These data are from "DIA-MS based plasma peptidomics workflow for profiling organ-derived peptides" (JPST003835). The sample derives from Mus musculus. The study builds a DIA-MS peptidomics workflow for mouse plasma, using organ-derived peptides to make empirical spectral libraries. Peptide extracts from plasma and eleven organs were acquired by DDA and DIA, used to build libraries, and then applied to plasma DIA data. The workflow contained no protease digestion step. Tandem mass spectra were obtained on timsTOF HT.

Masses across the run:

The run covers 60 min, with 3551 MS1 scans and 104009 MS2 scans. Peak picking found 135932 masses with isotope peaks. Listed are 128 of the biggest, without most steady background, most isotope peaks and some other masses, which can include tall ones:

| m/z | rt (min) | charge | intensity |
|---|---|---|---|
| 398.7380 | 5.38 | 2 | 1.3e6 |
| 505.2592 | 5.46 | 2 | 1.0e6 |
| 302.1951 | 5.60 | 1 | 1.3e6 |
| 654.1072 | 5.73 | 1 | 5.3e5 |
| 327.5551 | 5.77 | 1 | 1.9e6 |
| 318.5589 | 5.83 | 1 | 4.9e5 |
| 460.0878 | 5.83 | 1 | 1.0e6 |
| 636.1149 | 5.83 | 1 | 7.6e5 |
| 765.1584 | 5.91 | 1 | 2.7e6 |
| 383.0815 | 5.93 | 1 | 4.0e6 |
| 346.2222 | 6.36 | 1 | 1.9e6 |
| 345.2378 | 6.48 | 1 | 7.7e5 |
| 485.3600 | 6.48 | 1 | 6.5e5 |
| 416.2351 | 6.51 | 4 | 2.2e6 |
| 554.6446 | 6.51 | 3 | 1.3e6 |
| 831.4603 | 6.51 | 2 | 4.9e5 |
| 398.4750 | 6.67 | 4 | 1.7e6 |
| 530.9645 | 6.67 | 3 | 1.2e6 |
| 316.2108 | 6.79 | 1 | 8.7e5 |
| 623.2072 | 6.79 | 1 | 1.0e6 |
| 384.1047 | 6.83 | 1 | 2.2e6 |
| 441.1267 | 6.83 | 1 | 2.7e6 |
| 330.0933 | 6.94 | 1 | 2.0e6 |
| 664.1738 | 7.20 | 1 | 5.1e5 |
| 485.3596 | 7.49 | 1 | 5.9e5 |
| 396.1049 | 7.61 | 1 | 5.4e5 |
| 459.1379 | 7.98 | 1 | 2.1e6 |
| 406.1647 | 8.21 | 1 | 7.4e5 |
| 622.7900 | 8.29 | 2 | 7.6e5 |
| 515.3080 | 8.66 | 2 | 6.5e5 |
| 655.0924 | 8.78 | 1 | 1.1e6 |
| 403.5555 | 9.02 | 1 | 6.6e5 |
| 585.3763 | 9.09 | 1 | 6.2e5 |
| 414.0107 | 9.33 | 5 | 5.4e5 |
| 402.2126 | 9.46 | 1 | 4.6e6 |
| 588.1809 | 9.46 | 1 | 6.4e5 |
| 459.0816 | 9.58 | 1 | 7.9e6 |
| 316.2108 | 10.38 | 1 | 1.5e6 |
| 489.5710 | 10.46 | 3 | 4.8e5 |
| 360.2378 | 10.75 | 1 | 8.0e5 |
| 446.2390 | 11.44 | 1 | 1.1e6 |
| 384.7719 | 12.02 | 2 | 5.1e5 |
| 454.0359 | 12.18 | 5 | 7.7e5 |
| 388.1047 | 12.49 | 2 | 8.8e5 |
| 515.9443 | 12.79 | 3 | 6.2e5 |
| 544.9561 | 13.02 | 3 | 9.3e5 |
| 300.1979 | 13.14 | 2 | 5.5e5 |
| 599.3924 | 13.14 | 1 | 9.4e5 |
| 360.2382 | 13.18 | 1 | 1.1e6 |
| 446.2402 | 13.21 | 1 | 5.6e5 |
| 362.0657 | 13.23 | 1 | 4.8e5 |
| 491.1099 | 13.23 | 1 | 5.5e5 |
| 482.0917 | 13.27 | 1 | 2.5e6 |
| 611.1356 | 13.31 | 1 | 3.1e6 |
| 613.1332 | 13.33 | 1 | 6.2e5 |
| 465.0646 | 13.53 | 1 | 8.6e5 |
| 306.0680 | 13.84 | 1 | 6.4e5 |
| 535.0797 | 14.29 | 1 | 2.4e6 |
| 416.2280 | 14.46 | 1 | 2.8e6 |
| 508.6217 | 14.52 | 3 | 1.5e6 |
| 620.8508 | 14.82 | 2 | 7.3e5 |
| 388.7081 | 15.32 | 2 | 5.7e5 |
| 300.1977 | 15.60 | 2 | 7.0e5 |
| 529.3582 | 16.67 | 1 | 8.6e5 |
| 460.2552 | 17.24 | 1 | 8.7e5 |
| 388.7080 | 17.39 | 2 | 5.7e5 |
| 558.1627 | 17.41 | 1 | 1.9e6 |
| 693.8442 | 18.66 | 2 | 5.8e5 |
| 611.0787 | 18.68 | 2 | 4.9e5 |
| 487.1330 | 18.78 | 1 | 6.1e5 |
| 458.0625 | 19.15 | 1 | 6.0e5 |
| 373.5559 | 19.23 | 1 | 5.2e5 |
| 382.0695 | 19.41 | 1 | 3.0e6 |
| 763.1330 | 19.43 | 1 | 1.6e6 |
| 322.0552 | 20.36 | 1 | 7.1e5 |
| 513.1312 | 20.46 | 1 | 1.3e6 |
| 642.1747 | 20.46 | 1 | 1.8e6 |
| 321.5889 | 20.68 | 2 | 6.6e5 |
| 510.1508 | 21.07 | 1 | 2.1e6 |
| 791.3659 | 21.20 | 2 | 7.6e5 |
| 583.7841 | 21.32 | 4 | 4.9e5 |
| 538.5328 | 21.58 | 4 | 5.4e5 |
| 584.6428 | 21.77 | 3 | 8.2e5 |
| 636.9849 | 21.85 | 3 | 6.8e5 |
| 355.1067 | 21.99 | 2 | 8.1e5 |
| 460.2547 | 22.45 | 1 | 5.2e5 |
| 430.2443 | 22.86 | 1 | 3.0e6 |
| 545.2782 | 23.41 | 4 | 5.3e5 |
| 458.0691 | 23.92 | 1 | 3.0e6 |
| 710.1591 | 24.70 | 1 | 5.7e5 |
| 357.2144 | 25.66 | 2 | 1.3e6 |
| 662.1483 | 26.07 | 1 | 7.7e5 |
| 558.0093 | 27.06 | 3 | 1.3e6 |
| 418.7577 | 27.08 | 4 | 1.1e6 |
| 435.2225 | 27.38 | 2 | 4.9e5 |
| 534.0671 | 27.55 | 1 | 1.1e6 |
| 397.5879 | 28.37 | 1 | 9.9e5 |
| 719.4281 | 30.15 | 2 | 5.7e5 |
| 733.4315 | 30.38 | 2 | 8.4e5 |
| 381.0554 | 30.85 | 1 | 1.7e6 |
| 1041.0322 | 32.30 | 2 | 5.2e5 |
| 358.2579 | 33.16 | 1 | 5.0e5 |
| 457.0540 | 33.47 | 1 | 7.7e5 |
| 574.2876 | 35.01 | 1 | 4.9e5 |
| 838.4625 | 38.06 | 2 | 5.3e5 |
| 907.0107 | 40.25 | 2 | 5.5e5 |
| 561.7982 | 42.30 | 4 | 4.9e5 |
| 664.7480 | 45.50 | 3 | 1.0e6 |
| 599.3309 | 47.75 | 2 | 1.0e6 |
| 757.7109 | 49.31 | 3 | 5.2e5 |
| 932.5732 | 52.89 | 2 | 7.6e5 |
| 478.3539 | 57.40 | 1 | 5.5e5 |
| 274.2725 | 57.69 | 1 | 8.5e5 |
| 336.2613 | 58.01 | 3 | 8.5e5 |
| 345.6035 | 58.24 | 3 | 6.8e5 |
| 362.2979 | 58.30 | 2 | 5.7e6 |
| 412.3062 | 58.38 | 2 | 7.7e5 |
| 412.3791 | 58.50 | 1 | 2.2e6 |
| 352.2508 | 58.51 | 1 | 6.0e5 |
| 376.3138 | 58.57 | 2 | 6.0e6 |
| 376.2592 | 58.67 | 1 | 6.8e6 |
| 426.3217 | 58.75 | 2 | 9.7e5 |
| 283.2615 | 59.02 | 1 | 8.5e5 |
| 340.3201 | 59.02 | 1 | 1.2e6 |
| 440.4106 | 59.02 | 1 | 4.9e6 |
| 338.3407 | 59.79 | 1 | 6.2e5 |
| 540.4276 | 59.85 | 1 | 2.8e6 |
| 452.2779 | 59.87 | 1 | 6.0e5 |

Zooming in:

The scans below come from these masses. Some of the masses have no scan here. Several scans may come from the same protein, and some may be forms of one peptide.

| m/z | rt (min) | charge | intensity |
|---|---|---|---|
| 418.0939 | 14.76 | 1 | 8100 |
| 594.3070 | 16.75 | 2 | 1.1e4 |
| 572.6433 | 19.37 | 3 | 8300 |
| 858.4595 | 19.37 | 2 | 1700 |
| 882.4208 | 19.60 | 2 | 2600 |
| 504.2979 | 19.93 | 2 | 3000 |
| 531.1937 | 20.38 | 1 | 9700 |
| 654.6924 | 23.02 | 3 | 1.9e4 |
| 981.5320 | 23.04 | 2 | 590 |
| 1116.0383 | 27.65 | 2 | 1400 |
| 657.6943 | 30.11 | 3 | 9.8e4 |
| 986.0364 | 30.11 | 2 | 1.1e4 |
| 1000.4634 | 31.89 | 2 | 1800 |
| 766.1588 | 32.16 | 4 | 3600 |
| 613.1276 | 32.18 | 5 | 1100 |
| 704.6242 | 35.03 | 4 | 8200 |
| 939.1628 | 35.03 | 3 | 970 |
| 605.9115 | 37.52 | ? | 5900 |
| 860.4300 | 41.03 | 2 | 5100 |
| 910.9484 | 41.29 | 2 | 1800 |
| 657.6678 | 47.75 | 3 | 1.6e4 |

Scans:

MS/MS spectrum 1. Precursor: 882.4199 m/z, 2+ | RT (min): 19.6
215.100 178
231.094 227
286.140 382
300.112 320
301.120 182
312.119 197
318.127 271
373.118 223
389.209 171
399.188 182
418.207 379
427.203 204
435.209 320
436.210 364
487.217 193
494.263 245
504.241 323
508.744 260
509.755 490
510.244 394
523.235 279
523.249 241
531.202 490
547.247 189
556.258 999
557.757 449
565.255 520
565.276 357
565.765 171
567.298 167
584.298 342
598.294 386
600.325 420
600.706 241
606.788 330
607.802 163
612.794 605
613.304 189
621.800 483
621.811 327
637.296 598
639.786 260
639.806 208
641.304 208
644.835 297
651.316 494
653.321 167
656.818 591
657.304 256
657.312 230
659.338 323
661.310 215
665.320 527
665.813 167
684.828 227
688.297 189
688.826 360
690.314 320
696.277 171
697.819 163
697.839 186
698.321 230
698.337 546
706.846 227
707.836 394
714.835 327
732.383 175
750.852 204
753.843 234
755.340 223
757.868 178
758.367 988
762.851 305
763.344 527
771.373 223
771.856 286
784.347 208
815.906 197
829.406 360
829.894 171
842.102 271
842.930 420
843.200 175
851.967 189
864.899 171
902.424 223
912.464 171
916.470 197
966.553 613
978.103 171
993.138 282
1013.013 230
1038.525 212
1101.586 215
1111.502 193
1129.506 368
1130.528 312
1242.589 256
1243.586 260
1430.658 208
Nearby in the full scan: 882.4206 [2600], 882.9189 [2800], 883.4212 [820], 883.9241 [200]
What each peak is: 215.100 b2; 286.140 int. VAD; 312.119 b3-H2O; 318.127 int. STE; 435.209 y4; 531.202 b5; 556.258 b11-H2O++; 565.255 b11++; 612.794 b12-H2O++; 621.800 b12++; 665.320 b13++; 706.846 b14-H2O++; 758.367 b7; 771.856 b15-NH3++; 829.406 b8; 829.894 b16++; 1111.502 b11-H2O; 1129.506 b11; 1242.589 b12; 1243.586 b12 isotope; 1430.658 b14
Peptide call: [+42.0106]-ATDNSKVADGQISTEVS [99%]

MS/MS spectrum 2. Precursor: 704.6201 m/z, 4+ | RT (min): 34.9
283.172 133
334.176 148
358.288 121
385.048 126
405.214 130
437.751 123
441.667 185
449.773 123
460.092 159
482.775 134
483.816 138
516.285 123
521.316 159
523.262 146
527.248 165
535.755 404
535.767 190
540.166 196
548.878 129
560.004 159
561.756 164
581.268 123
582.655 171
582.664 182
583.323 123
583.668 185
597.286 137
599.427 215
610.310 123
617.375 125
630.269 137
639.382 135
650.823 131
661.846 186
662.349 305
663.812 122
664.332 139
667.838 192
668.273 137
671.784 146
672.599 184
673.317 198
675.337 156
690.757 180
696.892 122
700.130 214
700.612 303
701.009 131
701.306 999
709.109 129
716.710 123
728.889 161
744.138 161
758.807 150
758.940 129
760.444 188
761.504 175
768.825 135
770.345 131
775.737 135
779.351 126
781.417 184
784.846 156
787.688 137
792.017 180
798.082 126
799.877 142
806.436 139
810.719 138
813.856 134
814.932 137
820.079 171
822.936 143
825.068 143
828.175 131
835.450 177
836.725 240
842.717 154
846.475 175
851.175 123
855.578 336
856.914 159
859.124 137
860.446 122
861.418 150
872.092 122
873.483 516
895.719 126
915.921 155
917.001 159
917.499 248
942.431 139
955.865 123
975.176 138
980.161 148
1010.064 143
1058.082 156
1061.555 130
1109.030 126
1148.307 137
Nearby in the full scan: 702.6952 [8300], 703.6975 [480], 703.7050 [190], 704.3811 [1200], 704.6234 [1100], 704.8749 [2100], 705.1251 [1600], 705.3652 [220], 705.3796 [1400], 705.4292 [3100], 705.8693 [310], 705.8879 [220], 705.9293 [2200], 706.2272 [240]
What each peak is: 405.214 int. YIQ; 483.816 y8-NH3++; 527.248 b10-NH3++; 535.755 b10++; 582.655 y14+++; 599.427 y5; 630.269 b5; 700.130 parent-H2O++++; 701.306 b6; 760.444 y12++; 770.345 b14-NH3++; 855.578 y7; 873.483 y14++; 917.001 y15++; 917.499 y15++ isotope; 1058.082 y18++; 1109.030 b19++
Peptide call: [+42.0106]-MNREGAPGKSPEEMYIQQKVRVLL [90%]

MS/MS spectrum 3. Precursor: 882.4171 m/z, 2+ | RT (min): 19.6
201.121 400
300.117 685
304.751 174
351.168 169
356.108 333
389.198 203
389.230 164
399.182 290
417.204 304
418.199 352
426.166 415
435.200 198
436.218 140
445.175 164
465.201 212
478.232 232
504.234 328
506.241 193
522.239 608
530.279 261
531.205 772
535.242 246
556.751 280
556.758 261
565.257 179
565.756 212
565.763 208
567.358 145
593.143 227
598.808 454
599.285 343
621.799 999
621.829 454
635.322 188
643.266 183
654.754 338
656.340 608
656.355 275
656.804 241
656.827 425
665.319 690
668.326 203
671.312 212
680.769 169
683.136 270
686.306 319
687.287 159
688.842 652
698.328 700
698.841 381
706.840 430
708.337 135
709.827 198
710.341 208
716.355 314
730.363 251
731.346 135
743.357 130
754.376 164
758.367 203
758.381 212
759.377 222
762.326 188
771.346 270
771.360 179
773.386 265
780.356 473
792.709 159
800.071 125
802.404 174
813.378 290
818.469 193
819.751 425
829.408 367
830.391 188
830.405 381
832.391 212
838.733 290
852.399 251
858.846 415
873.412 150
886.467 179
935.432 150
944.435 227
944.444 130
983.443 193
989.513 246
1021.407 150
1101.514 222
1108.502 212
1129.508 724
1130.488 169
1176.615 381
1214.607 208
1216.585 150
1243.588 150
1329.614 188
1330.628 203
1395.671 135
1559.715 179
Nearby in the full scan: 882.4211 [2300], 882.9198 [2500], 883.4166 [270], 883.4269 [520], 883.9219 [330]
Same precursor as scan 1 and at about the same time. Shared peaks include that scan's b5, b7, b8, b11, b11++, b12++ and b13++.
What each peak is: 417.204 y4-H2O; 426.166 b4-H2O; 504.234 y5-H2O; 522.239 y5; 531.205 b5; 556.751 b11-NH3++; 565.257 b11++; 565.756 b11++ isotope; 565.763 b11++ isotope; 621.799 b12++; 635.322 y6; 656.804 b13-NH3++; 665.319 b13++; 706.840 b14-H2O++; 758.367 b7; 771.360 b15-H2O++; 780.356 b15++; 802.404 y8-H2O; 829.408 b8; 830.405 b8 isotope; 873.412 parent-H2O++; 935.432 y9; 944.435 b9; 983.443 b10-H2O; 1101.514 a11; 1129.508 b11; 1329.614 b13; 1330.628 b13 isotope; 1559.715 b15
Peptide call: [+42.0106]-ATDNSKVADGQISTEVS [99%]

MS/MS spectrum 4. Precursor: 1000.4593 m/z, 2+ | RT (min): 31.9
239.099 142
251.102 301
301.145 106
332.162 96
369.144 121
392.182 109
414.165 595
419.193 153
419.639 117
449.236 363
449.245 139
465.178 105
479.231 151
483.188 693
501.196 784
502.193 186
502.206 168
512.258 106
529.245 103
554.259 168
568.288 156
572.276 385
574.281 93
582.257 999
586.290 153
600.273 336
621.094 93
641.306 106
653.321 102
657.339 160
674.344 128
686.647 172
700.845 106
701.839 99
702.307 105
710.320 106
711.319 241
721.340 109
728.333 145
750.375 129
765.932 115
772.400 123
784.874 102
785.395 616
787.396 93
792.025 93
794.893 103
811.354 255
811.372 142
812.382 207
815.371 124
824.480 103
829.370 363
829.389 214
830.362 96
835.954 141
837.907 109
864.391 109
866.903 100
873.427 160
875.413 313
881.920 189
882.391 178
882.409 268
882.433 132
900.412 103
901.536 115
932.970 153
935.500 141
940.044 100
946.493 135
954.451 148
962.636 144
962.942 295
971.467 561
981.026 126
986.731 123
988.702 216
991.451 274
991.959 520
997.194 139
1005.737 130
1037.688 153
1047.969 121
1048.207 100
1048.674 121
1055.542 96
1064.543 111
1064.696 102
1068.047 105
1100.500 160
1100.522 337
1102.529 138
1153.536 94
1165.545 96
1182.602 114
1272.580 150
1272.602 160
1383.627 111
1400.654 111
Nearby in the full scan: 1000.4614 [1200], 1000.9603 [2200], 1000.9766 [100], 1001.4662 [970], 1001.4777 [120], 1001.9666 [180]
What each peak is: 239.099 y2; 251.102 b2; 414.165 b3; 449.236 y4; 483.188 b4-H2O; 501.196 b4; 582.257 b5-H2O; 586.290 y5; 600.273 b5; 657.339 y6; 700.845 y12++; 710.320 b6-H2O; 728.333 b6; 750.375 y13++; 784.874 y14-H2O++; 785.395 y7; 811.354 b7-H2O; 829.370 b7; 866.903 y15-NH3++; 875.413 y15++; 882.391 b8-H2O; 900.412 b8; 954.451 y8-NH3; 962.942 b16++; 971.467 y8; 991.451 parent-H2O++; 991.959 parent-NH3++; 1100.522 y9; 1153.536 y10-H2O; 1272.602 y11; 1383.627 y12-NH3; 1400.654 y12
Peptide call: SYYSVQTAEWQAHPLYG [99%]

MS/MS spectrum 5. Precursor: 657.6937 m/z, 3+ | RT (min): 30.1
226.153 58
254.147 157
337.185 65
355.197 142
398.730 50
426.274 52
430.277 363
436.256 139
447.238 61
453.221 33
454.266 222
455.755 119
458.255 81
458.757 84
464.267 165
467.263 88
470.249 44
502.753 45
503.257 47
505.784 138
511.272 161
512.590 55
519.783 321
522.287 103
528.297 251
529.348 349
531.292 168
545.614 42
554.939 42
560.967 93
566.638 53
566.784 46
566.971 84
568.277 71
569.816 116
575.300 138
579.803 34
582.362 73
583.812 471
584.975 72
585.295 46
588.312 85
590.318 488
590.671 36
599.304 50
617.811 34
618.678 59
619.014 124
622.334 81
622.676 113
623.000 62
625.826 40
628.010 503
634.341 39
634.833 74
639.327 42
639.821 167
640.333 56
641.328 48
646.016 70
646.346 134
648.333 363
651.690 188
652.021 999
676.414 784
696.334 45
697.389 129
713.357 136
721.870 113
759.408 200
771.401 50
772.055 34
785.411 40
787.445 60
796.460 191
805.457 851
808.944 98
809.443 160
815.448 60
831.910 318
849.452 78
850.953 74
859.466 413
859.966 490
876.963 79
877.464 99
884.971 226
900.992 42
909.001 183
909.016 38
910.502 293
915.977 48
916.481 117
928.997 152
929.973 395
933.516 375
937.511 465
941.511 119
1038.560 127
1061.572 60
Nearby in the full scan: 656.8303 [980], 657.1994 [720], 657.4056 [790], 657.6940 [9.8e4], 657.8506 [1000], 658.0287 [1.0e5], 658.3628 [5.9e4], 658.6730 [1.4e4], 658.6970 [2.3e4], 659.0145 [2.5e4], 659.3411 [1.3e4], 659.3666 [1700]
What each peak is: 226.153 a3; 254.147 b3; 337.185 b4-H2O; 355.197 b4; 398.730 b8++; 426.274 a5; 430.277 y4; 436.256 b5-H2O; 447.238 b9-NH3++; 454.266 b5; 455.755 b9++; 458.255 y8-H2O++; 458.757 y8-H2O++ isotope; 467.263 y8++; 511.272 b10-NH3++; 519.783 b10++; 522.287 y9-H2O++; 529.348 y5; 531.292 y9++; 575.300 b11-NH3++; 579.803 y10-NH3++; 582.362 b6; 583.812 b11++; 588.312 y10++; 639.327 b12-H2O++; 639.821 b12-NH3++; 648.333 b12++; 651.690 parent-H2O+++; 652.021 parent-NH3+++; 676.414 y6; 697.389 b7; 713.357 b13-NH3++; 721.870 b13++; 759.408 y13++; 771.401 b14++; 787.445 y7-H2O; 796.460 b8; 805.457 y7; 808.944 y14++; 809.443 y14++ isotope; 849.452 b15++; 850.953 y15-NH3++; 859.466 y15++; 859.966 y15++ isotope; 884.971 b16++; 909.001 y16++; 910.502 b9; 916.481 y8-NH3; 928.997 y17-NH3++; 933.516 y8; 937.511 y17++; 941.511 b17++; 1038.560 b10; 1061.572 y9
Peptide call: PGVTVKDVNQQEFVRALA [99%]

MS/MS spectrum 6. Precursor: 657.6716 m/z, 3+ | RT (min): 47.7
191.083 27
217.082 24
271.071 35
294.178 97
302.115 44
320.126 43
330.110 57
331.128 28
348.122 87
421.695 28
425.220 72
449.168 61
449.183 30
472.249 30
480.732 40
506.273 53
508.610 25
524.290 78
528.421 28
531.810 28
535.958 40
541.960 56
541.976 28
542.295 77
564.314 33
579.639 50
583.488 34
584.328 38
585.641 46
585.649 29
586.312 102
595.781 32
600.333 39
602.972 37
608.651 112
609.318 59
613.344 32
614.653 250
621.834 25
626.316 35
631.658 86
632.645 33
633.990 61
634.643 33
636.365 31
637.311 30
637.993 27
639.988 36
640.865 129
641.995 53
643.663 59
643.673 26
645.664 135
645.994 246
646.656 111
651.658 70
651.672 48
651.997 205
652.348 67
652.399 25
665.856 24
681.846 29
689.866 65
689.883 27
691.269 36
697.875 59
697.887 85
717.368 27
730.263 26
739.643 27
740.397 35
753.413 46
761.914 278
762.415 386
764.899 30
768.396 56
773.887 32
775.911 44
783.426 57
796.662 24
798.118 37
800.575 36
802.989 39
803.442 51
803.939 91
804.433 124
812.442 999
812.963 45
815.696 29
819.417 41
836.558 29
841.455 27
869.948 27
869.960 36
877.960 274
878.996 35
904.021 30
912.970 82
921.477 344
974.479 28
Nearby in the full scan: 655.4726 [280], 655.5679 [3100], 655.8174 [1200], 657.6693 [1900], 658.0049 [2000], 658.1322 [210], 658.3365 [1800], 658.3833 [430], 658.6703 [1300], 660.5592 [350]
What each peak is: 217.082 b2; 294.178 y2; 320.126 a3; 330.110 b3-H2O; 348.122 b3; 425.220 y3; 449.168 b4; 480.732 b8++; 506.273 y8++; 524.290 y4; 541.960 y13+++; 542.295 y13+++ isotope; 584.328 y9++; 585.641 y14+++; 614.653 y15+++; 640.865 y10++; 651.658 parent-H2O+++; 651.997 parent-NH3+++; 691.269 b6; 697.887 y11++; 761.914 y12++; 762.415 y12++ isotope; 773.887 b13++; 783.426 y6; 803.442 y13-H2O++; 803.939 y13-H2O++ isotope; 812.442 y13++; 877.960 y14++; 912.970 y15-NH3++; 921.477 y15++
Peptide call: [+42.0106]-SSMTQNLREVMKVMFK [99%]

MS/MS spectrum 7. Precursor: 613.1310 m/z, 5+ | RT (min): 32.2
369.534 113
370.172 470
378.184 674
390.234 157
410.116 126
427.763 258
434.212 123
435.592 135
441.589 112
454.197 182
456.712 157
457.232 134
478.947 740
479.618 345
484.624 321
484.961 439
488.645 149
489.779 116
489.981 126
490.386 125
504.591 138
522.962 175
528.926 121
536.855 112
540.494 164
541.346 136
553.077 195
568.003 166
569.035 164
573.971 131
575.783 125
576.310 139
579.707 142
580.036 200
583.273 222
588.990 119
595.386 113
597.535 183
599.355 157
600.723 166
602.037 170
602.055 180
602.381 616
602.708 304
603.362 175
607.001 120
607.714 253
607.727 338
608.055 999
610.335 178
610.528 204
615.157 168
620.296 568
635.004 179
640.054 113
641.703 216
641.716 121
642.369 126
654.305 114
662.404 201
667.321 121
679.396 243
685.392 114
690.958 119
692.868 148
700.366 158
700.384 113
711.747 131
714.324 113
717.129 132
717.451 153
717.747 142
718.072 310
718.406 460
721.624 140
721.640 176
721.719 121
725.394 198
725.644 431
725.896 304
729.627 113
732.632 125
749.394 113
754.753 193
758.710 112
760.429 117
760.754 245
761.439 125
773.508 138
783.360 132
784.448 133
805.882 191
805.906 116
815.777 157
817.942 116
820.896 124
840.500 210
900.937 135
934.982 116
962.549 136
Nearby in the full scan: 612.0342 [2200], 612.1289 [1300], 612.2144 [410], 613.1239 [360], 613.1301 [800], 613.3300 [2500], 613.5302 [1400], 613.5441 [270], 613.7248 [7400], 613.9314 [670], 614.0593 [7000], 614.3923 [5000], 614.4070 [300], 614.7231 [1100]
What each peak is: 427.763 y7++; 434.212 b3; 484.624 y12+++; 484.961 y12+++ isotope; 522.962 y13+++; 603.362 y15+++; 620.296 b4; 641.703 y16+++; 662.404 y11++; 679.396 y17+++; 717.451 y6; 717.747 y18+++; 760.429 y19+++; 783.360 b5; 805.882 b12++; 840.500 y14++
Peptide call: YNRWYQDLDKIDQKDLIHKVKTEL [99%]

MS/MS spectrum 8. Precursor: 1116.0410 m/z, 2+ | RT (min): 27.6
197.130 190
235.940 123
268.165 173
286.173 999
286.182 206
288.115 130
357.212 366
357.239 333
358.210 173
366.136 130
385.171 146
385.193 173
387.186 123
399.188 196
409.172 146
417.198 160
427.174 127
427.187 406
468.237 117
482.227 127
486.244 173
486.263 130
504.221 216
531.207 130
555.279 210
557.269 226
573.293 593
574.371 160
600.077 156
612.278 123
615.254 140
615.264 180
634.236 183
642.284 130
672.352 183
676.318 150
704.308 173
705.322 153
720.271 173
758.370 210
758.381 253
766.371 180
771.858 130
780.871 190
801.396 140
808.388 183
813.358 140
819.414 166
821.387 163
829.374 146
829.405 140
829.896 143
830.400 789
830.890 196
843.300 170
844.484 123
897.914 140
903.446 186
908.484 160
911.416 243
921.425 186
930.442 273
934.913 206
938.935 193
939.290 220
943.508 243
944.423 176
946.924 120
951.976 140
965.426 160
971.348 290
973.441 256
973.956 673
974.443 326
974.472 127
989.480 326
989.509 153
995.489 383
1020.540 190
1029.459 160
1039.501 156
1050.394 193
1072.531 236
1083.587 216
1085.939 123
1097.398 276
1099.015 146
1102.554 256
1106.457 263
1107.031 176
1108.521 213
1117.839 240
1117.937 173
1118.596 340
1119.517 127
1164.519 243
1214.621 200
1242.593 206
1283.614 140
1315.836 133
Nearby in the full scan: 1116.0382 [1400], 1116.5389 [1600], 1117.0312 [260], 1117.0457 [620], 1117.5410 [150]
Relative to scan 1, this peptide measures about 467.24 Da heavier. Recurring here: scan 1's b5, b7, b8, b12 and b16++.
What each peak is: 268.165 y3-H2O; 286.173 y3; 357.212 y4; 385.171 int. SEAP; 387.186 int. VSEA; 417.198 int. STEV; 468.237 y5-H2O; 486.263 y5; 531.207 b5; 555.279 y6-H2O; 573.293 y6; 642.284 b6-NH3; 672.352 y7; 758.370 b7; 771.858 b15-NH3++; 801.396 y8; 821.387 b16-NH3++; 829.405 b8; 829.896 b16++; 944.423 b9; 973.441 b19++; 989.480 y10; 1102.554 y11; 1107.031 parent-H2O++; 1242.593 b12
Peptide call: [+42.0106]-ATDNSKVADGQISTEVSEAPVA [90%] or ATDNSK[+42.0106]VADGQISTEVSEAPVA [5%]
The site of the modification is ambiguous.

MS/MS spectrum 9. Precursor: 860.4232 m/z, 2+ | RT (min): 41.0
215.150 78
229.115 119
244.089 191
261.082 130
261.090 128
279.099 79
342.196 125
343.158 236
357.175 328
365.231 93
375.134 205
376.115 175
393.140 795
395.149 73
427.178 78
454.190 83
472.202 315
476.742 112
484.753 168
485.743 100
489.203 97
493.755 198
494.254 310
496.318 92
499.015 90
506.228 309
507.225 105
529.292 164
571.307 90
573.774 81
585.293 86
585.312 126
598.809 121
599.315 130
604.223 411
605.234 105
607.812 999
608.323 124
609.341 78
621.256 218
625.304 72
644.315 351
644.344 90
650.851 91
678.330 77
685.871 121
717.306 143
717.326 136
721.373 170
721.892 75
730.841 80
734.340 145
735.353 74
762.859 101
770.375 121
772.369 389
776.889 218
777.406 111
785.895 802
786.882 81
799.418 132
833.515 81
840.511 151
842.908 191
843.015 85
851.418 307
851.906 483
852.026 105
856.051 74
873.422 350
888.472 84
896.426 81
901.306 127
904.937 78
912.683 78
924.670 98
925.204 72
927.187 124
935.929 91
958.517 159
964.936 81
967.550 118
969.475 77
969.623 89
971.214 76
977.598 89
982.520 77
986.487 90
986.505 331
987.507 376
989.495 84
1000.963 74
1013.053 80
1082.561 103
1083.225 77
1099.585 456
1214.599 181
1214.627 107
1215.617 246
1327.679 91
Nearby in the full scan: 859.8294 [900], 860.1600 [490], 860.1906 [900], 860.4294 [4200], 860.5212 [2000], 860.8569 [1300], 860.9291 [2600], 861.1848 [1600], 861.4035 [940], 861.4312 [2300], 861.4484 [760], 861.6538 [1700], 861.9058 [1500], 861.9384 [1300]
What each peak is: 229.115 int. LD; 261.090 y2-H2O; 279.099 y2; 343.158 int. DLN; 357.175 int. LDQ; 375.134 y3-H2O; 376.115 y3-NH3; 393.140 y3; 472.202 int. DLNE; 484.753 b8-H2O++; 489.203 y4-NH3; 493.755 b8++; 506.228 y4; 529.292 b4; 598.809 b10-H2O++; 599.315 b10-H2O++ isotope; 604.223 y5-NH3; 607.812 b10++; 621.256 y5; 644.315 b5; 717.306 y6-NH3; 721.373 b12++; 734.340 y6; 772.369 b6; 776.889 b13-H2O++; 785.895 b13++; 851.418 parent-H2O++; 851.906 parent-NH3++; 873.422 b7; 969.475 b8-NH3; 986.505 b8; 987.507 b8 isotope; 1082.561 b9-NH3; 1099.585 b9; 1214.627 b10; 1327.679 b11
Peptide call: QRMLDQTLLDLNEM [98%]

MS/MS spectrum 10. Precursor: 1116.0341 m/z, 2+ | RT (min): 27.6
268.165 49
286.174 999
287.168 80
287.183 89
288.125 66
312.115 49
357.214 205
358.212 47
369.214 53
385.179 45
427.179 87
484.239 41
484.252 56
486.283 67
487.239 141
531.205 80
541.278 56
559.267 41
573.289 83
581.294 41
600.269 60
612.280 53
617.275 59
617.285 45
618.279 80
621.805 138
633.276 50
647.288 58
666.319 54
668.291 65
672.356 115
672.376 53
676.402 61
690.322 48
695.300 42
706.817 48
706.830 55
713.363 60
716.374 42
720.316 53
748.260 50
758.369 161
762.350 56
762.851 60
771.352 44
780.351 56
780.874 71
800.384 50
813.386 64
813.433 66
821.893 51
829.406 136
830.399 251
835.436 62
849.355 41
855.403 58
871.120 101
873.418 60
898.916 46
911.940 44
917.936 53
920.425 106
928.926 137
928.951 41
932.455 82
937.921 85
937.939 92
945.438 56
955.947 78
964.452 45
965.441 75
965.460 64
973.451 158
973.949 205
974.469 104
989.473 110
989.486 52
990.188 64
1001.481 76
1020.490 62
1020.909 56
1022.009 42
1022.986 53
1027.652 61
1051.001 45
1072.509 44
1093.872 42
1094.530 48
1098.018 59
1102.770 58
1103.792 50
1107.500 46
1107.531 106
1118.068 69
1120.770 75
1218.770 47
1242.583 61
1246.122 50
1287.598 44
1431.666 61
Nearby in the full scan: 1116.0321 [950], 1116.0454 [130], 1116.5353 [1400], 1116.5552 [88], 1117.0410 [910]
Same precursor as scan 8 and at about the same time. Recurring here: that scan's b8, b12, b19++, y3, y4, y6, y7 and y10.
What each peak is: 268.165 y3-H2O; 286.174 y3; 312.115 b3-H2O; 357.214 y4; 531.205 b5; 573.289 y6; 621.805 b12++; 672.356 y7; 706.830 b14-H2O++; 758.369 b7; 771.352 b15-H2O++; 780.351 b15++; 829.406 b8; 873.418 b17++; 928.926 b18-H2O++; 937.939 b18++; 964.452 b19-H2O++; 973.451 b19++; 973.949 b19++ isotope; 989.473 y10; 1051.001 y21-NH3++; 1107.531 parent-NH3++; 1242.583 b12
Peptide call: [+42.0106]-ATDNSKVADGQISTEVSEAPVA [90%]

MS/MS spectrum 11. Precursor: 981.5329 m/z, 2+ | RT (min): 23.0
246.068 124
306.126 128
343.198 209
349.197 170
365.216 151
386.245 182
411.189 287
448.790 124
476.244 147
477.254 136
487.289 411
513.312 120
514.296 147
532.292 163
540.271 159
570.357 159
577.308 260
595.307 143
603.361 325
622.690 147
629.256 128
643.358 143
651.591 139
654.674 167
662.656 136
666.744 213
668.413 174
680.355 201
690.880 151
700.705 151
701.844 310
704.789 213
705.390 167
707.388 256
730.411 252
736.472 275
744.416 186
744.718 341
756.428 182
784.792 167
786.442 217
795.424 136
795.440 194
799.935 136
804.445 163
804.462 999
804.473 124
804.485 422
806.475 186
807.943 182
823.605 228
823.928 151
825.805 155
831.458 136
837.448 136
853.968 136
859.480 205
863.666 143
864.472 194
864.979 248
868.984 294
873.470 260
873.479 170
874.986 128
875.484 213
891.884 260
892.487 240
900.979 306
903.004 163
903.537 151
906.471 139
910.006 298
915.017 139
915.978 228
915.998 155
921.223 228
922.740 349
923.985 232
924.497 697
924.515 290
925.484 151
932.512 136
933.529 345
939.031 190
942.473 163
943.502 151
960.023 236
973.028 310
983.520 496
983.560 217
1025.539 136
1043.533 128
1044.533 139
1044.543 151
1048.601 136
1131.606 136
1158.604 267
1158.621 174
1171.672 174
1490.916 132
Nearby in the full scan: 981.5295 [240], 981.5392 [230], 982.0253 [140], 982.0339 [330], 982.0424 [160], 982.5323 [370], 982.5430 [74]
What each peak is: 343.198 int. LQT; 476.244 b4; 577.308 b5; 705.390 b6; 730.411 y7; 786.442 b7-H2O; 804.462 b7; 807.943 y15++; 823.928 b15++; 831.458 y8; 864.472 y16++; 864.979 b16-NH3++; 873.479 b16++; 923.985 b17++; 932.512 y9; 973.028 parent-NH3++; 1043.533 y10-H2O; 1044.533 y10-NH3; 1044.543 y10-H2O isotope; 1131.606 b10; 1158.604 y11
Peptide call: SFLQTKVPETTQKASVTP [99%]

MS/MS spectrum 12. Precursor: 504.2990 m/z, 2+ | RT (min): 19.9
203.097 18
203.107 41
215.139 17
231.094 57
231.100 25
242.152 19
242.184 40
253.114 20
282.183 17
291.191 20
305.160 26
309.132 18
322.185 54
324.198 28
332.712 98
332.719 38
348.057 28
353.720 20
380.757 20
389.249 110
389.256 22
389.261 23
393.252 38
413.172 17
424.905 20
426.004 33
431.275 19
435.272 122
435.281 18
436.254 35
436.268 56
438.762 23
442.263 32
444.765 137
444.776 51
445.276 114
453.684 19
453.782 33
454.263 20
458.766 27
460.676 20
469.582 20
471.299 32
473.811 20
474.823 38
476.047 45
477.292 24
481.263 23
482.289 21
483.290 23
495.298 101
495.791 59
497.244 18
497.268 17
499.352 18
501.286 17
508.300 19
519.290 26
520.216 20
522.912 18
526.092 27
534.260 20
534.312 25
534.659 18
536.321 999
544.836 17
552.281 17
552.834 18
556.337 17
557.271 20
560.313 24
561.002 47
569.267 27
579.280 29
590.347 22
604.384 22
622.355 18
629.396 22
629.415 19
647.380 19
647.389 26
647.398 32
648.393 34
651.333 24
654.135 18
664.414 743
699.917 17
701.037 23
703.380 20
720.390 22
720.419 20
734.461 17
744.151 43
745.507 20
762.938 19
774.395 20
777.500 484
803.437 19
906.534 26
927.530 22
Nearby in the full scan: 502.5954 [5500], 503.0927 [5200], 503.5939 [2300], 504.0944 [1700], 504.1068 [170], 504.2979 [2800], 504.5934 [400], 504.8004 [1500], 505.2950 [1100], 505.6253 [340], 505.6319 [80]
What each peak is: 215.139 int. TL; 231.100 b2; 305.160 y2-NH3; 322.185 y2; 324.198 y5-NH3++; 332.712 y5++; 389.256 y6++; 435.272 y3; 444.765 y7-H2O++; 453.782 y7++; 454.263 b4-H2O; 495.298 parent-H2O++; 495.791 parent-NH3++; 519.290 y4-NH3; 536.321 y4; 647.389 y5-NH3; 664.414 y5; 777.500 y6; 906.534 y7
Peptide call: TELKTLFR [99%]

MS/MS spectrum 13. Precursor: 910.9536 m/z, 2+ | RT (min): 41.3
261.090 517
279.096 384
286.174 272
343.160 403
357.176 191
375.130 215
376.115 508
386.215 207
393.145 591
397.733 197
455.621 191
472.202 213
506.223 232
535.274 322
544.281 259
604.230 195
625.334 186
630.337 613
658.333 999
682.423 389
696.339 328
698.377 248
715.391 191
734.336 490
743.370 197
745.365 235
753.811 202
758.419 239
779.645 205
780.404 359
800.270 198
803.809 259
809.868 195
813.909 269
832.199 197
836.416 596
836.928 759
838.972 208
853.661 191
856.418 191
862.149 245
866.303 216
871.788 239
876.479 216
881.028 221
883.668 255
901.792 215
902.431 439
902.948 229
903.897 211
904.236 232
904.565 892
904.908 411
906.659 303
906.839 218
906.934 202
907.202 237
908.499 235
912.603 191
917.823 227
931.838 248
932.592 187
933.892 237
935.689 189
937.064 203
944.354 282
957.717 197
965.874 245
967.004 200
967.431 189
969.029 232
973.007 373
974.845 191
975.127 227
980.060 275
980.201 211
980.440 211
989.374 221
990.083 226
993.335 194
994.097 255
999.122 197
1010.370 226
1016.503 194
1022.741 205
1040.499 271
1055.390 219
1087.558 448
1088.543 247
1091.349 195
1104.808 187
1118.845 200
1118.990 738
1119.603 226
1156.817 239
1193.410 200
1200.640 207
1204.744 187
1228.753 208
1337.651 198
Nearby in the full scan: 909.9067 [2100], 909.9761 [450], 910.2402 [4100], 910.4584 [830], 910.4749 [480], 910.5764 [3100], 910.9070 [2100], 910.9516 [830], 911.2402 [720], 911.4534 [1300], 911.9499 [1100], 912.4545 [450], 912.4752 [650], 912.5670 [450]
Against scan 9, this peptide measures about 101.06 Da heavier. Shared peaks include that scan's y2, y3, y4 and y6. Moved by the same mass, divided by the ion's charge: that scan's b5 to 745.365 (b6 here), b8 to 1087.558 (b9 here), b8++ to 544.281 (b9++ here), b9 to 1200.640 (b10 here), b10++ to 658.333 (b11++ here).
What each peak is: 261.090 y2-H2O; 279.096 y2; 343.160 int. DLN; 357.176 int. LDQ; 375.130 y3-H2O; 376.115 y3-NH3; 386.215 b3; 393.145 y3; 472.202 int. DLNE; 506.223 y4; 535.274 b9-H2O++; 544.281 b9++; 604.230 y5-NH3; 630.337 b5; 658.333 b11++; 734.336 y6; 745.365 b6; 836.416 b14++; 902.431 parent-NH3++; 1087.558 b9; 1200.640 b10
Peptide call: TQRMLDQTLLDLNEM [99%]

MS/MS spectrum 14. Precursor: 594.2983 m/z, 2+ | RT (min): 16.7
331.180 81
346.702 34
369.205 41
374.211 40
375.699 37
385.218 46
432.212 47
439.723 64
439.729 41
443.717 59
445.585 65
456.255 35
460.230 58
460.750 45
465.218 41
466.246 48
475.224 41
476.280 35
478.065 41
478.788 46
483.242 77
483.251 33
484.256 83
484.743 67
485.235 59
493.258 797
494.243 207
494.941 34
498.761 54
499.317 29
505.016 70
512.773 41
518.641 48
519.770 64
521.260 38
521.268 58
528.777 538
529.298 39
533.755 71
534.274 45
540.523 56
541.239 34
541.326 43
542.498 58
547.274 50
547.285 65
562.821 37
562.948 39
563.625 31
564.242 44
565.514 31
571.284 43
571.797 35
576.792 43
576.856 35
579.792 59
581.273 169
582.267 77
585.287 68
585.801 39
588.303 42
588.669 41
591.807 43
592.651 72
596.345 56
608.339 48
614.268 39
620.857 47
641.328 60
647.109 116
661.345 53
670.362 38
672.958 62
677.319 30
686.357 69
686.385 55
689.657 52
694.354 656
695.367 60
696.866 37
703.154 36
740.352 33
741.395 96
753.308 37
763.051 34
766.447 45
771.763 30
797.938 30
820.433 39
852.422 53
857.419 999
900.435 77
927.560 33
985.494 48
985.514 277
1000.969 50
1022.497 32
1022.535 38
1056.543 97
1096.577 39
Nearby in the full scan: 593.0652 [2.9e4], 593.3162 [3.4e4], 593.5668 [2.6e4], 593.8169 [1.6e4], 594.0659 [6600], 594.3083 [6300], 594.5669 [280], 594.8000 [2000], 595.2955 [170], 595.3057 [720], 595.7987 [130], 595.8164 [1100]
What each peak is: 331.180 b3; 385.218 int. LRD; 439.729 b7++; 466.246 a4; 483.251 b8++; 484.256 y8-H2O++; 484.743 y8-NH3++; 493.258 y8++; 494.243 b4; 519.770 y9-H2O++; 528.777 y9++; 564.242 y5-NH3; 581.273 y5; 585.287 parent-H2O++; 677.319 y6-NH3; 694.354 y6; 857.419 y7; 985.514 y8; 1022.497 b9; 1056.543 y9
Peptide call: MAKYLRDSGF [99%]

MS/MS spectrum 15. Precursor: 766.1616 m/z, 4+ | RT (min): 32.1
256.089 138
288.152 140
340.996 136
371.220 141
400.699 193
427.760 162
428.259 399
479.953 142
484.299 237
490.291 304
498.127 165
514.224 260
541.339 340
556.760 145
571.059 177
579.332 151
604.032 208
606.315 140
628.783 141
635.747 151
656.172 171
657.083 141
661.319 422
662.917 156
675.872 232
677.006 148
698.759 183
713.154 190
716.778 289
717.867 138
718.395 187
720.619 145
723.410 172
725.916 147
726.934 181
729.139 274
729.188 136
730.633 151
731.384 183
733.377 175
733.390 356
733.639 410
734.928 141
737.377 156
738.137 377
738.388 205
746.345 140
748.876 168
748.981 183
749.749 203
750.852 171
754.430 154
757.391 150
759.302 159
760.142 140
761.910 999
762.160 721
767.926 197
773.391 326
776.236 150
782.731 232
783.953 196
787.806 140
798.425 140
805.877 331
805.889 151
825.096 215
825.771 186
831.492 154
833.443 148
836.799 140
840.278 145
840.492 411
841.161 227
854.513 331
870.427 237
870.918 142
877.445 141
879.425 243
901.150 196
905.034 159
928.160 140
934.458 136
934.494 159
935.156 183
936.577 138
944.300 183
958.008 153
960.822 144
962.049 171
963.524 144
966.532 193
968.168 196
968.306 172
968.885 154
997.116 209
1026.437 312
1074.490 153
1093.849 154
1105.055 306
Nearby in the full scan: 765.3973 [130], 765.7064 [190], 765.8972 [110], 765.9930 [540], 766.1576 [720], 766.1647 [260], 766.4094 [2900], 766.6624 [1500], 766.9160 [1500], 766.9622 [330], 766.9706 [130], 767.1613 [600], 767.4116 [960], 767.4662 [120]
The same neutral mass as scan 7, in a different charge state and at about the same time. Recurring here: scan 7's b12++, y7++ and y14++.
What each peak is: 427.760 y7++; 484.299 y8++; 490.291 y4; 661.319 b15+++; 761.910 parent-NH3++++; 762.160 parent-NH3++++ isotope; 783.953 y13++; 805.889 b12++; 825.096 b19+++; 831.492 y14-H2O++; 840.492 y14++; 854.513 y7; 934.494 b22+++; 962.049 y16++; 1026.437 b7
Peptide call: YNRWYQDLDKIDQKDLIHKVKTEL [90%]

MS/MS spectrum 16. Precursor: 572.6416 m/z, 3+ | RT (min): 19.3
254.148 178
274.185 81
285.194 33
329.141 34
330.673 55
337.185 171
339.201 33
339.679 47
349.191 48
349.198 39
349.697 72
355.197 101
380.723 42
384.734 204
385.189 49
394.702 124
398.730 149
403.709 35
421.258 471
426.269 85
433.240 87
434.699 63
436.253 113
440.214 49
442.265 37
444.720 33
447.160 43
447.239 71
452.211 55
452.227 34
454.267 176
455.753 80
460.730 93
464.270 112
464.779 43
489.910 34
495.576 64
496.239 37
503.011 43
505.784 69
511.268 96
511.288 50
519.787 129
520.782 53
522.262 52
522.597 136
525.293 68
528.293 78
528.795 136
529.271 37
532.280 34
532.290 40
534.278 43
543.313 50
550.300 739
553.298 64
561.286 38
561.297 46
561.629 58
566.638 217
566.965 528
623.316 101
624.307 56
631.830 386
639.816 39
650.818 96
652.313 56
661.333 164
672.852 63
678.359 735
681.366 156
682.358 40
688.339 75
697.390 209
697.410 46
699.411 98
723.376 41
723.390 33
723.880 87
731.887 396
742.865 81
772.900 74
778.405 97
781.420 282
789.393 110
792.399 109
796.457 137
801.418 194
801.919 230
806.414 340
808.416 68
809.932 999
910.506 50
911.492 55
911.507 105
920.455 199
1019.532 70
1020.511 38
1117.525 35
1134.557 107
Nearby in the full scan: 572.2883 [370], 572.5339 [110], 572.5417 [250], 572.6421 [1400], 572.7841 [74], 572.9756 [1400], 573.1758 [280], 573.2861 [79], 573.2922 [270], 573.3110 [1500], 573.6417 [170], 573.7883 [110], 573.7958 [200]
Against scan 5, this peptide measures about 255.16 Da lighter. The peaks in common include scan 5's b4, b5, b7, b8, b8++, b9, b9++ and b10++. Shifted by that mass, divided by the ion's charge: scan 5's y5 to 274.185 (y2 here), y6 to 421.258 (y3 here), y7 to 550.300 (y4 here), y8 to 678.359 (y5 here), y8++ to 339.679 (y5++ here).
What each peak is: 254.148 b3; 274.185 y2; 330.673 y5-H2O++; 337.185 b4-H2O; 339.679 y5++; 349.198 b7++; 355.197 b4; 394.702 y6-H2O++; 398.730 b8++; 403.709 y6++; 421.258 y3; 426.269 a5; 436.253 b5-H2O; 442.265 int. VKDV; 447.239 b9-NH3++; 452.227 y7-NH3++; 454.267 b5; 455.753 b9++; 460.730 y7++; 511.268 b10-NH3++; 519.787 b10++; 532.290 y4-H2O; 550.300 y4; 566.638 parent-H2O+++; 566.965 parent-NH3+++; 623.316 y10-NH3++; 631.830 y10++; 639.816 b12-NH3++; 661.333 y5-NH3; 672.852 y11-NH3++; 678.359 y5; 681.366 y11++; 697.390 b7; 723.376 y12-NH3++; 731.887 y12++; 772.900 y13-NH3++; 781.420 y13++; 789.393 y6-NH3; 796.457 b8; 801.418 y14-NH3++; 801.919 y14-NH3++ isotope; 806.414 y6; 809.932 y14++; 910.506 b9; 920.455 y7; 1019.532 y8; 1117.525 y9-NH3; 1134.557 y9
Peptide call: PGVTVKDVNQQEFVR [99%]

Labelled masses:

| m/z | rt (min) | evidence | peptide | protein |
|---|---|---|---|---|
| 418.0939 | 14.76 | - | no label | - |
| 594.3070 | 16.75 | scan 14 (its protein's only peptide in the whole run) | MAKYLRDSGF | Pfn2 (rests on one peptide) |
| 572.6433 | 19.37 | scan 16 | PGVTVKDVNQQEFVR | Rps19 |
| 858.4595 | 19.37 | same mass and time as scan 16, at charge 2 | PGVTVKDVNQQEFVR | Rps19 |
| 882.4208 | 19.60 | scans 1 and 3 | [+42.0106]-ATDNSKVADGQISTEVS | Slc6a1 |
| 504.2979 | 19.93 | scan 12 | TELKTLFR | Pcyox1l |
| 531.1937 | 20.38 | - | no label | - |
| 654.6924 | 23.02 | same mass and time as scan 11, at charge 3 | SFLQTKVPETTQKASVTP | Ak3 |
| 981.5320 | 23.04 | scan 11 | SFLQTKVPETTQKASVTP | Ak3 |
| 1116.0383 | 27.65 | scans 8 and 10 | [+42.0106]-ATDNSKVADGQISTEVSEAPVA (site uncertain) | Slc6a1 |
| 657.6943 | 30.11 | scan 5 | PGVTVKDVNQQEFVRALA | Rps19 |
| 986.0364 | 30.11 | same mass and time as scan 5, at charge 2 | PGVTVKDVNQQEFVRALA | Rps19 |
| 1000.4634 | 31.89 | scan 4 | SYYSVQTAEWQAHPLYG | Pcyox1l |
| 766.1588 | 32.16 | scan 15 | YNRWYQDLDKIDQKDLIHKVKTEL | Pcyox1l |
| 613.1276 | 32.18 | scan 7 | YNRWYQDLDKIDQKDLIHKVKTEL | Pcyox1l |
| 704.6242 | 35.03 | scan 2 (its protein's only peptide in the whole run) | [+42.0106]-MNREGAPGKSPEEMYIQQKVRVLL | Ctnnbip1 (rests on one peptide) |
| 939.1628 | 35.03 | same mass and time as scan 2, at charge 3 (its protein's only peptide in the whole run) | [+42.0106]-MNREGAPGKSPEEMYIQQKVRVLL | Ctnnbip1 (rests on one peptide) |
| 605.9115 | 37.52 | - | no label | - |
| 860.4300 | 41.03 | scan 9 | QRMLDQTLLDLNEM | Tpm3-rs7 |
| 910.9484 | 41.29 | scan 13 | TQRMLDQTLLDLNEM | Tpm3-rs7 |
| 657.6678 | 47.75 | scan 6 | [+42.0106]-SSMTQNLREVMKVMFK | Acot13 |

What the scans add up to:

- Scans 1, 3, 8 and 10: 2 peptides of Sodium- and chloride-dependent GABA transporter 1 (Slc6a1, P31648). These scans cover residues 2-23 of its 599 residues.
- Scans 4, 7, 12 and 15: 3 peptides of Prenylcysteine oxidase 1-like (Pcyox1l, Q8C7K6). These scans cover residues 406-430 and 472-495 of its 495 residues.
- Scans 5 and 16: 2 peptides of Small ribosomal subunit protein eS19 (Rps19, Q9CZX8). These scans cover residues 2-19 of its 145 residues.
- Scans 9 and 13: 2 peptides of Tropomyosin 3, related sequence 7 (Tpm3-rs7, D3Z2H9). These scans cover residues 234-248 of its 248 residues.